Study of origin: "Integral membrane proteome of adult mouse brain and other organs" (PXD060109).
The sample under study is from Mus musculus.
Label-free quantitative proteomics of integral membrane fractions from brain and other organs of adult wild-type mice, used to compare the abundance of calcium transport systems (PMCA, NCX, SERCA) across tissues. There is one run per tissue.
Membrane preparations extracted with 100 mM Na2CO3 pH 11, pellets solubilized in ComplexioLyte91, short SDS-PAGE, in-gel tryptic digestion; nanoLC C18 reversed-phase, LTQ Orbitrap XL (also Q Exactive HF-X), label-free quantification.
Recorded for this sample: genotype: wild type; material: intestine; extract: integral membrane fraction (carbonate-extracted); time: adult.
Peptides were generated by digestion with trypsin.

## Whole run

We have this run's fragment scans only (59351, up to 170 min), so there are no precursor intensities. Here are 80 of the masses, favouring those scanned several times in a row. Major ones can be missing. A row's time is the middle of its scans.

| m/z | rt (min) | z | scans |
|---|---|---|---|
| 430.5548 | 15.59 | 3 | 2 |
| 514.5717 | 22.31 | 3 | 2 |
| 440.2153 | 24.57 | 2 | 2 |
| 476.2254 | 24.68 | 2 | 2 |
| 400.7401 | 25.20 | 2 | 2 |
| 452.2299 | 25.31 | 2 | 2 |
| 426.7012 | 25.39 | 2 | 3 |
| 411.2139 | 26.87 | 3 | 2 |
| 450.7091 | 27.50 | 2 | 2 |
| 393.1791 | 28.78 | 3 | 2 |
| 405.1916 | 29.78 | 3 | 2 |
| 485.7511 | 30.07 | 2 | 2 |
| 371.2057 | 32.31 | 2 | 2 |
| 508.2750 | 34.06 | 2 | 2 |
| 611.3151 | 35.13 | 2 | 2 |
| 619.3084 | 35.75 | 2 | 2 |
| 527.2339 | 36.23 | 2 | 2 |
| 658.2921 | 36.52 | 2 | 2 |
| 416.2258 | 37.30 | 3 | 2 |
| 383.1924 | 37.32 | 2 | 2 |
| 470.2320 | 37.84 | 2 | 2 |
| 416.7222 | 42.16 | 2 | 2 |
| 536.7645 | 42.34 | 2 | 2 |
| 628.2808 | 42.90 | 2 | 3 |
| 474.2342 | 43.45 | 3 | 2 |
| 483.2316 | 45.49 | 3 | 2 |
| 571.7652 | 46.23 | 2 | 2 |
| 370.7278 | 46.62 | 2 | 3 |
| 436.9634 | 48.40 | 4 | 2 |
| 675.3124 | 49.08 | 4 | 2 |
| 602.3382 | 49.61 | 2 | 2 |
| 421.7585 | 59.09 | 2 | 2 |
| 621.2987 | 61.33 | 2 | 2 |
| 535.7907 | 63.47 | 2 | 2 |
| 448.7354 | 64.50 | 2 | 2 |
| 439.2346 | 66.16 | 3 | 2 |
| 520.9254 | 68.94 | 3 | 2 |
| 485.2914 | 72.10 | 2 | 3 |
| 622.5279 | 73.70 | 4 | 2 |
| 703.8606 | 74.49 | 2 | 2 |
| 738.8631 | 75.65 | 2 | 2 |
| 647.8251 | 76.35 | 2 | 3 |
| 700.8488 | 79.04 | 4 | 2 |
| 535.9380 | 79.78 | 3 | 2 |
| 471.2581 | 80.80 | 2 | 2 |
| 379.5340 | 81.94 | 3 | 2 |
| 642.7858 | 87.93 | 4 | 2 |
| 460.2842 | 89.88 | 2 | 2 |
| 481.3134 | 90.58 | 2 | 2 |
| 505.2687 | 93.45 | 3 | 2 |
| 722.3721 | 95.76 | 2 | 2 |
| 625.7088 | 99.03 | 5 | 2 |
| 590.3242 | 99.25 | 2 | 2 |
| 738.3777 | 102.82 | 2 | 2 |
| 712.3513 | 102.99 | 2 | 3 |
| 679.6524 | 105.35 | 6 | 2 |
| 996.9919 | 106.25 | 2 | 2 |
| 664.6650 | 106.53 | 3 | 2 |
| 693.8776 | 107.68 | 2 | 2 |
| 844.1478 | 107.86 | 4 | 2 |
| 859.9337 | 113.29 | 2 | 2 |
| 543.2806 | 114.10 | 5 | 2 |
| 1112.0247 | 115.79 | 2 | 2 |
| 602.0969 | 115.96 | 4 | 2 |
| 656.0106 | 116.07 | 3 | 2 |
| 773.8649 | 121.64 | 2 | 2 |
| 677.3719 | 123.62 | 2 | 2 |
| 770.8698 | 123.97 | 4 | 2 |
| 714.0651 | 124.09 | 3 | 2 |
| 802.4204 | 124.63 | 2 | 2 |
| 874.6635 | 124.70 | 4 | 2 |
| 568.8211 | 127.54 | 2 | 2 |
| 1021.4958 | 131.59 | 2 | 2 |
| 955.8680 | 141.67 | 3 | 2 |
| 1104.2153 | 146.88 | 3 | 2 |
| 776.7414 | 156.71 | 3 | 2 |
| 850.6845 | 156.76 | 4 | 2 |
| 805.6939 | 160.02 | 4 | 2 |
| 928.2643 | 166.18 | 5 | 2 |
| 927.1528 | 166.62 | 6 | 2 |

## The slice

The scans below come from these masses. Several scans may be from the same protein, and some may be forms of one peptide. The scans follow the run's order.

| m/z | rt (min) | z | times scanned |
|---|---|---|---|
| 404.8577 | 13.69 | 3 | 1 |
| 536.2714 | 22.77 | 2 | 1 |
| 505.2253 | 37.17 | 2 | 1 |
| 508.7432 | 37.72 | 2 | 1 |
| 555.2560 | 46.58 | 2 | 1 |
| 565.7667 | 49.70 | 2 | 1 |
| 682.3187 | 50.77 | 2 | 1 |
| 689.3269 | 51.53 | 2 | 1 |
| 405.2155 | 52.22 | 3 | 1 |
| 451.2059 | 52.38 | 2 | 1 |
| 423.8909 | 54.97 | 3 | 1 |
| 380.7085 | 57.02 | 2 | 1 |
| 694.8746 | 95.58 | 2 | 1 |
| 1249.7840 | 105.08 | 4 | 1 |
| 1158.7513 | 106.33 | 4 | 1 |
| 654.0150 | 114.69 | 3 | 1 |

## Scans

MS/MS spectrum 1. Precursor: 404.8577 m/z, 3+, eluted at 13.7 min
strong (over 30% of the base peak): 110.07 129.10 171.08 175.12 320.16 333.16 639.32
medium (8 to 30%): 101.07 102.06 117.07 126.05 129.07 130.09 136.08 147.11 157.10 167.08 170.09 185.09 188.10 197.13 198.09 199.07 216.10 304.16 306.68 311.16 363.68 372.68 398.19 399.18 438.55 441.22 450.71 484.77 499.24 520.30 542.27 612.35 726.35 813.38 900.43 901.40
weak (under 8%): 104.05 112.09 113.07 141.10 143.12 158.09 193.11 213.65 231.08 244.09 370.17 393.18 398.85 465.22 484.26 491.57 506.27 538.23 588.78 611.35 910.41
Match: QSPSSSPTHER
P(correct): 0.99
Peak identities: 175.12 = y1, 304.16 = y2, 441.22 = y3, 542.27 = y4, 639.32 = y5, 320.16 = y5^2+, 726.35 = y6, 363.68 = y6^2+, 813.38 = y7, 450.71 = y8^2+, 499.24 = y9^2+, 333.16 = y9^3+, 216.10 = b2, 158.09 = y1-NH3, 398.19 = y7-H2O^2+, 198.09 = b2-H2O, 199.07 = b2-NH3, 101.07 = a1, 188.10 = a2, 398.85 = prec-H2O^3+, 399.18 = prec-NH3^3+, 157.10 = SP-CO internal, 167.08 = SP-H2O internal, 185.09 = SP internal, 102.06 = imm E, 110.07 = imm H, 112.09 = imm R-NH3

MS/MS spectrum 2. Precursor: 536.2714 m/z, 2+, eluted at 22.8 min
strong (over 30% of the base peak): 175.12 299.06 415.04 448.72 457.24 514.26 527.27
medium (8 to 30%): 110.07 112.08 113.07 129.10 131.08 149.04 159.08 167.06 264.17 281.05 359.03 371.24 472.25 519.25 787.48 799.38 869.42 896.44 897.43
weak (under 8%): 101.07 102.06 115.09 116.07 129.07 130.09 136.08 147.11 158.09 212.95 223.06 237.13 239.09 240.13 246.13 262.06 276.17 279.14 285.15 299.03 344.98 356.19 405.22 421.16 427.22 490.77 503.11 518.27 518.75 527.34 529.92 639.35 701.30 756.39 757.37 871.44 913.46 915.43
Match: GTPC(cam)ERPVR
P(correct): 0.90
Peak identities: 175.12 = y1, 371.24 = y3, 527.34 = y4, 264.17 = y4^2+, 913.46 = y7, 457.24 = y7^2+, 159.08 = b2, 701.30 = b6, 897.43 = b8, 158.09 = y1-NH3, 639.35 = y5-NH3, 799.38 = y6-NH3, 896.44 = y7-NH3, 448.72 = y7-NH3^2+, 131.08 = a2, 869.42 = a8, 527.27 = prec-H2O^2+, 102.06 = imm E

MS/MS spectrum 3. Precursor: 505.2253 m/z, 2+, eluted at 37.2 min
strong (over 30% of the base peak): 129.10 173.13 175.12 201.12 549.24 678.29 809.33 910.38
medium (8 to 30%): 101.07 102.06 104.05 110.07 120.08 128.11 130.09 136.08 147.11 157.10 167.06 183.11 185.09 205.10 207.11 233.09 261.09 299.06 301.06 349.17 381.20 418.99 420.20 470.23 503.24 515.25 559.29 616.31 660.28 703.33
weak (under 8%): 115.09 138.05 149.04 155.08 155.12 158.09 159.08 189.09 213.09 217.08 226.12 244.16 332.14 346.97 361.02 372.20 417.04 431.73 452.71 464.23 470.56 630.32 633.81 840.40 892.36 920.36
Match: VTMEEAC(pam)R
P(correct): 0.90
Peak identities: 175.12 = y1, 349.17 = y2, 420.20 = y3, 549.24 = y4, 678.29 = y5, 809.33 = y6, 910.38 = y7, 201.12 = b2, 158.09 = y1-NH3, 332.14 = y2-NH3, 660.28 = y5-H2O, 892.36 = y7-H2O, 183.11 = b2-H2O, 173.13 = a2, 205.10 = TM-CO internal, 233.09 = TM internal, 261.09 = ME internal, 102.06 = imm E, 104.05 = imm M

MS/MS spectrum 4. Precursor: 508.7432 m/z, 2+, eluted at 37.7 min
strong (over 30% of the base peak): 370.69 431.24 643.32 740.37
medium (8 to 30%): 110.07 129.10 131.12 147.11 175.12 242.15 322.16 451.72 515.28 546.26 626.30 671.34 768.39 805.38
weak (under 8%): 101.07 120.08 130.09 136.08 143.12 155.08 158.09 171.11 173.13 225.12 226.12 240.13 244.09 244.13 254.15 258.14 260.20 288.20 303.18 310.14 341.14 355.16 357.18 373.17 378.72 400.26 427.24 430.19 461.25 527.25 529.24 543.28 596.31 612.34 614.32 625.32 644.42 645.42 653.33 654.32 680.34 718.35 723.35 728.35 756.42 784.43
Match: GGPSEQWQK
P(correct): 0.90
Peak identities: 147.11 = y1, 461.25 = y3, 718.35 = y5, 805.38 = y6, 451.72 = y7^2+, 129.10 = y1-H2O, 130.09 = y1-NH3, 258.14 = y2-NH3, 101.07 = imm Q

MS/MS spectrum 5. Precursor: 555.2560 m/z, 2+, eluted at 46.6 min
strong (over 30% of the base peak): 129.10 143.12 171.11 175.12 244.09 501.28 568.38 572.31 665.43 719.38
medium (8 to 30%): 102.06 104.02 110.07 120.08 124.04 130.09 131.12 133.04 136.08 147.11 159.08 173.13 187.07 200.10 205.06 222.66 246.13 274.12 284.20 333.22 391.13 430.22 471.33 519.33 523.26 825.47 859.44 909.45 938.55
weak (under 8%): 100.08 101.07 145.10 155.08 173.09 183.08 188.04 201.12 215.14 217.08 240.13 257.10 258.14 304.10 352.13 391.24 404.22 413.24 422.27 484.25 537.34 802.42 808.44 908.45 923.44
Match: DAGM(ox)FAPTQR
P(correct): 0.99
Peak identities: 175.12 = y1, 404.22 = y3, 501.28 = y4, 572.31 = y5, 719.38 = y6, 923.44 = y8, 187.07 = b2, 244.09 = b3, 391.13 = b4, 484.25 = y4-NH3, 802.42 = y7-CH4SO, 859.44 = y8-CH4SO, 159.08 = a2, 523.26 = prec-CH4SO^2+, 352.13 = GM(ox)F internal, 101.07 = imm Q, 120.08 = imm F
Probable co-eluting peptide: AVLC(cam)PPPVKK, charge 2, m/z 554.83; its peaks: 147.11 = y1, 171.11 = b2, 284.20 = b3, 471.33 = y4, 568.38 = y5, 665.43 = y6, 825.47 = y7, 938.55 = y8

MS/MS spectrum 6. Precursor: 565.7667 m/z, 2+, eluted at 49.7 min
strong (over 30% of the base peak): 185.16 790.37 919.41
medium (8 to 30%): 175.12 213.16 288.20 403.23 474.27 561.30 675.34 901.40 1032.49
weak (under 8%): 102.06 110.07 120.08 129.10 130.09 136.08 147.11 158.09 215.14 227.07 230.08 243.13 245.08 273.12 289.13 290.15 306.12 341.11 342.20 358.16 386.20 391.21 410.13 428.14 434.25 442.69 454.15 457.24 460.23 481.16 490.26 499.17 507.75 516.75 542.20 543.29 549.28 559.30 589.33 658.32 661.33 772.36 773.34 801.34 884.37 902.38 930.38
Match: AYRC(triox)VSDIR
P(correct): 0.40
Other contenders: other - 0.60
Peak identities: 175.12 = y1, 288.20 = y2, 403.23 = y3, 490.26 = y4, 589.33 = y5, 391.21 = b3, 542.20 = b4, 158.09 = y1-NH3, 386.20 = y3-NH3, 136.08 = imm Y

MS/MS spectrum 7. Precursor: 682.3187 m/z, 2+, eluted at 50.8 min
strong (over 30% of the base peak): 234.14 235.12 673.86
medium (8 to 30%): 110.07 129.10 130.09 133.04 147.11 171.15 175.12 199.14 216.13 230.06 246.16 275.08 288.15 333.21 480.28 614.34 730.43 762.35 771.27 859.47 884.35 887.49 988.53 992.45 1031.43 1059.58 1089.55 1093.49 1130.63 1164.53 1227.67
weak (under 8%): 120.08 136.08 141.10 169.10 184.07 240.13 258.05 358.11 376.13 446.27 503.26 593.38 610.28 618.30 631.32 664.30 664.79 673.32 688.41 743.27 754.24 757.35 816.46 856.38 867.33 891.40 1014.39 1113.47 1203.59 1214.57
Match: C(cam)NTEEHIFVSK
P(correct): 0.99
Peak identities: 147.11 = y1, 234.14 = y2, 333.21 = y3, 480.28 = y4, 593.38 = y5, 730.43 = y6, 859.47 = y7, 1089.55 = y9, 1203.59 = y10, 275.08 = b2, 376.13 = b3, 771.27 = b6, 884.35 = b7, 1031.43 = b8, 129.10 = y1-H2O, 130.09 = y1-NH3, 216.13 = y2-H2O, 258.05 = b2-NH3, 358.11 = b3-H2O, 754.24 = b6-NH3, 867.33 = b7-NH3, 1014.39 = b8-NH3, 1113.47 = b9-NH3, 133.04 = a1, 743.27 = a6, 673.32 = prec-H2O^2+, 110.07 = imm H, 120.08 = imm F

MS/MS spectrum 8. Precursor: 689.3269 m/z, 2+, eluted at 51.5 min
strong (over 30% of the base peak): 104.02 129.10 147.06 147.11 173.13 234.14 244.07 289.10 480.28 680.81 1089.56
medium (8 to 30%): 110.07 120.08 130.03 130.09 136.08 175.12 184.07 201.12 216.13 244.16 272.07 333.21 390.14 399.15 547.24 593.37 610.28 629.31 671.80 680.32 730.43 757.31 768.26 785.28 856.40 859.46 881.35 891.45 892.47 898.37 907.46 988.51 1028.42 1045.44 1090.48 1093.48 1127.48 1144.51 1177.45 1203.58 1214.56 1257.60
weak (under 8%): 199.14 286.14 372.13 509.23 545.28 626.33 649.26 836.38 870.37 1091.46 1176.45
Against scan 7, the neutral mass is about 14.02 Da heavier. Recurring here: that scan's y2, y3, y4, y5, y6, y7, y9 and y10. Shifted by that mass: scan 7's b2 to 289.10, b3 to 390.14, b6 to 785.28, b7 to 898.37, b8 to 1045.44.
Match: C(pam)NTEEHIFVSK
P(correct): 0.90
Peak identities: 147.11 = y1, 234.14 = y2, 333.21 = y3, 480.28 = y4, 593.37 = y5, 730.43 = y6, 859.46 = y7, 988.51 = y8, 1089.56 = y9, 545.28 = y9^2+, 1203.58 = y10, 289.10 = b2, 390.14 = b3, 785.28 = b6, 898.37 = b7, 1045.44 = b8, 1144.51 = b9, 129.10 = y1-H2O, 130.09 = y1-NH3, 216.13 = y2-H2O, 272.07 = b2-NH3, 372.13 = b3-H2O, 768.26 = b6-NH3, 881.35 = b7-NH3, 1028.42 = b8-NH3, 1127.48 = b9-NH3, 147.06 = a1, 870.37 = a7, 680.32 = prec-H2O^2+, 680.81 = prec-NH3^2+, 509.23 = EEHI internal, 110.07 = imm H, 120.08 = imm F

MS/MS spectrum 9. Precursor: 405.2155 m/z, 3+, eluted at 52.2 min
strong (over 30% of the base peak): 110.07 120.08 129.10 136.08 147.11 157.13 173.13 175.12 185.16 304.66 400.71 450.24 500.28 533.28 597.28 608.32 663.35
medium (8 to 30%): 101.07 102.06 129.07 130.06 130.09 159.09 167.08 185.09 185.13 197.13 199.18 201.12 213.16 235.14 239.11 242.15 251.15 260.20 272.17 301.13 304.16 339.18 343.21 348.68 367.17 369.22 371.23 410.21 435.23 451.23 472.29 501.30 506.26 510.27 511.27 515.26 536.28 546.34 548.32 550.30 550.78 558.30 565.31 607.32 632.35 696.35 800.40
Match: LAGATHYPLDR
P(correct): 0.99
Peak identities: 175.12 = y1, 500.28 = y4, 663.35 = y5, 800.40 = y6, 400.71 = y6^2+, 451.23 = y7^2+, 515.26 = y9^2+, 550.78 = y10^2+, 185.13 = b2, 242.15 = b3, 506.26 = y9-H2O^2+, 533.28 = b6-H2O, 696.35 = b7-H2O, 348.68 = b7-H2O^2+, 157.13 = a2, 607.32 = prec^2+, 101.07 = AG-CO internal, 129.07 = AG internal, 239.11 = TH internal, 301.13 = HY internal, 367.17 = GATH internal, 110.07 = imm H, 136.08 = imm Y

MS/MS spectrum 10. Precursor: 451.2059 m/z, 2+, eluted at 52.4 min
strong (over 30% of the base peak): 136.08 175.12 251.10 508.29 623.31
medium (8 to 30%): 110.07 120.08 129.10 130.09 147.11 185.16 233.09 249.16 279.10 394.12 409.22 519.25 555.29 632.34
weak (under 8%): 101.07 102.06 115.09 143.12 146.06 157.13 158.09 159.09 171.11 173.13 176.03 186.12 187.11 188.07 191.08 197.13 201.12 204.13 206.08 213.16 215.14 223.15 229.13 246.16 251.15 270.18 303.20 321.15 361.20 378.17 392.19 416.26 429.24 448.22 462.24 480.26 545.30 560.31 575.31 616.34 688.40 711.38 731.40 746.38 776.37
Match: DYDVYAR
P(correct): 0.98
Peak identities: 175.12 = y1, 246.16 = y2, 409.22 = y3, 508.29 = y4, 623.31 = y5, 279.10 = b2, 394.12 = b3, 158.09 = y1-NH3, 229.13 = y2-NH3, 392.19 = y3-NH3, 251.10 = a2, 378.17 = YDV internal, 136.08 = imm Y

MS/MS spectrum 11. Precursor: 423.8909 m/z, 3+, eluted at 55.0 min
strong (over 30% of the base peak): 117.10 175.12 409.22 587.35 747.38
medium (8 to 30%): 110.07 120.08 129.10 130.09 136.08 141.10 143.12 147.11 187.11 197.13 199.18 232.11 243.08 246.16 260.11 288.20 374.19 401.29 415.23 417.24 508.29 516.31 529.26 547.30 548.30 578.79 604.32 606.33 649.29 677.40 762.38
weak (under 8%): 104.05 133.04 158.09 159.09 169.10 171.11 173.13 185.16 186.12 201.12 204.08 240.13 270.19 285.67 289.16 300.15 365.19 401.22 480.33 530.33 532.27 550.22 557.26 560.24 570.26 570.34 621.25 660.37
Compared with scan 10, the neutral mass is about 368.25 Da heavier. The peaks in common include scan 10's y1, y2, y3 and y4. Moved by the same mass: that scan's b3 to 762.38 (b6 here).
Match: IVRDYDVYAR
P(correct): 0.99
Peak identities: 175.12 = y1, 246.16 = y2, 409.22 = y3, 508.29 = y4, 529.26 = y8^2+, 578.79 = y9^2+, 762.38 = b6, 158.09 = y1-NH3, 185.16 = a2, 550.22 = RDYD internal, 136.08 = imm Y

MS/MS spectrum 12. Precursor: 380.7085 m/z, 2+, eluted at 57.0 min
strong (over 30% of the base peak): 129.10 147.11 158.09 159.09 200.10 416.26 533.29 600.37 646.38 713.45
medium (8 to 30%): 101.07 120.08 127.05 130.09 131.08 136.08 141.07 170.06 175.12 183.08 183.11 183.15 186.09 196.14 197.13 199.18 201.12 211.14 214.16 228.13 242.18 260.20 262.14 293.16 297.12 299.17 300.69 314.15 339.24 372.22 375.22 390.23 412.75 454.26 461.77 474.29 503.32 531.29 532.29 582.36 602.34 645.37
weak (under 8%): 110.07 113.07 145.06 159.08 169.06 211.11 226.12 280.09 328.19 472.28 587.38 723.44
Match: ASWGAIR
P(correct): 0.85
Other contenders: other - 0.15
Peak identities: 175.12 = y1, 416.26 = y4, 602.34 = y5, 159.08 = b2, 158.09 = y1-NH3, 293.16 = y5-NH3^2+, 141.07 = b2-H2O, 131.08 = a2, 159.09 = imm W
Probable co-eluting peptide: INAQLPLKDK, charge 3, m/z 380.56; its peaks: 147.11 = y1, 228.13 = b2, 262.14 = y2, 299.17 = b3, 390.23 = y3, 503.32 = y4, 600.37 = y5, 713.45 = y6

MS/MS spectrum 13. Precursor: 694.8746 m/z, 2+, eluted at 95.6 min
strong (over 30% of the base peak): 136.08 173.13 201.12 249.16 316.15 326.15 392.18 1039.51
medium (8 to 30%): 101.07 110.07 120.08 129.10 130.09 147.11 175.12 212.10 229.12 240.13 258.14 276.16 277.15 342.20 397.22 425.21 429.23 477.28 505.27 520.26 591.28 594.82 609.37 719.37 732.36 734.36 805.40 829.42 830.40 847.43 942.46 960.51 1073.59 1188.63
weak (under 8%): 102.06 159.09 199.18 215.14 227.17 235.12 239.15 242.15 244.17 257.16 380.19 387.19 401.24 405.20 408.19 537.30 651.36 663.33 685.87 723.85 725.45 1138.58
Match: SIDLIQKWEEK
P(correct): 0.99
Peak identities: 147.11 = y1, 276.16 = y2, 405.20 = y3, 591.28 = y4, 719.37 = y5, 847.43 = y6, 960.51 = y7, 1073.59 = y8, 537.30 = y8^2+, 1188.63 = y9, 594.82 = y9^2+, 651.36 = y10^2+, 201.12 = b2, 316.15 = b3, 429.23 = b4, 129.10 = y1-H2O, 130.09 = y1-NH3, 258.14 = y2-H2O, 387.19 = y3-H2O, 829.42 = y6-H2O, 830.40 = y6-NH3, 173.13 = a2, 401.24 = a4, 685.87 = prec-H2O^2+, 342.20 = IDL internal, 101.07 = imm Q, 102.06 = imm E, 159.09 = imm W

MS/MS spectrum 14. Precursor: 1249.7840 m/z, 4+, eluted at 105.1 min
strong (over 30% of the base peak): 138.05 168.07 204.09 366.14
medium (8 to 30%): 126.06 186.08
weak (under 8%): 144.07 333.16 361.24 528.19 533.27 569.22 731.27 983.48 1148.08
Match: none found

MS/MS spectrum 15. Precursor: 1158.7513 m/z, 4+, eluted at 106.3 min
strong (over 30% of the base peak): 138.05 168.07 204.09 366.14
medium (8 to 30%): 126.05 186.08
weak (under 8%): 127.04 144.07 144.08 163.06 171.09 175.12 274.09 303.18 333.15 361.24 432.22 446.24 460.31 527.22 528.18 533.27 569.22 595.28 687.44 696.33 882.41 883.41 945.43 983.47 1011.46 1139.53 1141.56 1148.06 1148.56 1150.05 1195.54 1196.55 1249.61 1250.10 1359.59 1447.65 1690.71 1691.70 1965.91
Match: AFNISPNDTSSGSC(cam)GINLVTLK, glycosylated (about 2337 Da of glycan, composition uncertain)
P(correct): 0.90
Peak identities: 361.24 = y3, 460.31 = y4, 687.44 = y6, 333.15 = b3, 446.24 = b4, 533.27 = b5, 138.05 = HexNAc fragment oxonium, 144.07 = HexNAc fragment oxonium, 168.07 = HexNAc-2H2O oxonium, 186.08 = HexNAc-H2O oxonium, 204.09 = HexNAc oxonium, 366.14 = HexHexNAc oxonium, 1148.06 = Y0^2+, 1249.61 = Y1^2+, 1148.56 = Y0^2+ 13C

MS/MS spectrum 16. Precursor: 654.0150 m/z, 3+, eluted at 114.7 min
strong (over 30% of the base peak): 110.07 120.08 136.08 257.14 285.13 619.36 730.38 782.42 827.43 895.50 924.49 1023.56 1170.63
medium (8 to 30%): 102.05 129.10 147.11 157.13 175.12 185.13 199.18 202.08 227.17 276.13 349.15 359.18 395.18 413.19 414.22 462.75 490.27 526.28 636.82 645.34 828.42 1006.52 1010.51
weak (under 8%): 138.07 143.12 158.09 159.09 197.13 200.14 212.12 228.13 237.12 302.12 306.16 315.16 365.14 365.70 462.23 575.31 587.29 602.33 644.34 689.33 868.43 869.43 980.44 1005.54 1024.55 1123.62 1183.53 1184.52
Match: LISNFLFSNPPPAQTSAR
P(correct): 0.90
Peak identities: 175.12 = y1, 730.38 = y7, 365.70 = y7^2+, 827.43 = y8, 414.22 = y8^2+, 924.49 = y9, 462.75 = y9^2+, 636.82 = y12^2+, 227.17 = b2, 158.09 = y1-NH3, 199.18 = a2, 349.15 = SNF internal, 462.23 = ISNF internal, 120.08 = imm F
Probable co-eluting peptide: HFQIYPFSLR, charge 2, m/z 654.35; its peaks: 285.13 = b2, 526.28 = b4, 619.36 = y5, 689.33 = b5, 782.42 = y6, 895.50 = y7, 1023.56 = y8, 1170.63 = y9

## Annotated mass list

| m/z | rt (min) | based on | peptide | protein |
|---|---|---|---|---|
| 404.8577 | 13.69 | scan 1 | QSPSSSPTHER | Pcyt1a |
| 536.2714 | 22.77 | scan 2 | GTPC(cam)ERPVR | Pcyt1a |
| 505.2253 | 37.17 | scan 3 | VTMEEAC(pam)R | Pcyt1a |
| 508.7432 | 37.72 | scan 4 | GGPSEQWQK | B3galt4 |
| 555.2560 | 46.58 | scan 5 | DAGM(ox)FAPTQR | Pcyt1a |
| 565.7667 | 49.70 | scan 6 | AYRC(triox)VSDIR (only a guess) | Lamp1, if the peptide is right |
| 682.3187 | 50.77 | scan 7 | C(cam)NTEEHIFVSK | Lamp1 |
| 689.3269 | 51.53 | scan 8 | C(pam)NTEEHIFVSK | Lamp1 |
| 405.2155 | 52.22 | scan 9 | LAGATHYPLDR | B3galt4 |
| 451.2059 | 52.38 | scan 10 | DYDVYAR | Pcyt1a (or a close relative) |
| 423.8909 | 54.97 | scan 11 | IVRDYDVYAR | Pcyt1a (or a close relative) |
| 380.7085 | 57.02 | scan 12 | ASWGAIR | B3galt4 |
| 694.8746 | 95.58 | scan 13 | SIDLIQKWEEK | Pcyt1a |
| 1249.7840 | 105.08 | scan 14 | no label | - |
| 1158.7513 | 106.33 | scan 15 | AFNISPNDTSSGSC(cam)GINLVTLK, glycosylated (about 2337 Da of glycan, composition uncertain) | Lamp1 |
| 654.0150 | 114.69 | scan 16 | LISNFLFSNPPPAQTSAR | Ubxn4 |

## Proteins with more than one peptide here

- Scans 1, 2, 3, 5, 10, 11 and 13: 7 peptides of Choline-phosphate cytidylyltransferase A (Pcyt1a, P49586). These scans cover residues 62-78, 187-196, 209-218, 271-281 and 318-328 of its 367 residues. 2 of the peptides could also come from a close relative.
- Scans 4, 9 and 12: 3 peptides of Beta-1,3-galactosyltransferase 4 (B3galt4, Q9Z0F0). These scans cover residues 92-98, 187-195 and 304-314 of its 371 residues.
- Scans 7, 8 and 15: 2 peptides of Lysosome-associated membrane glycoprotein 1 (Lamp1, P11438). These scans cover residues 246-267 and 327-337 of its 406 residues. Scan 6 may belong here too.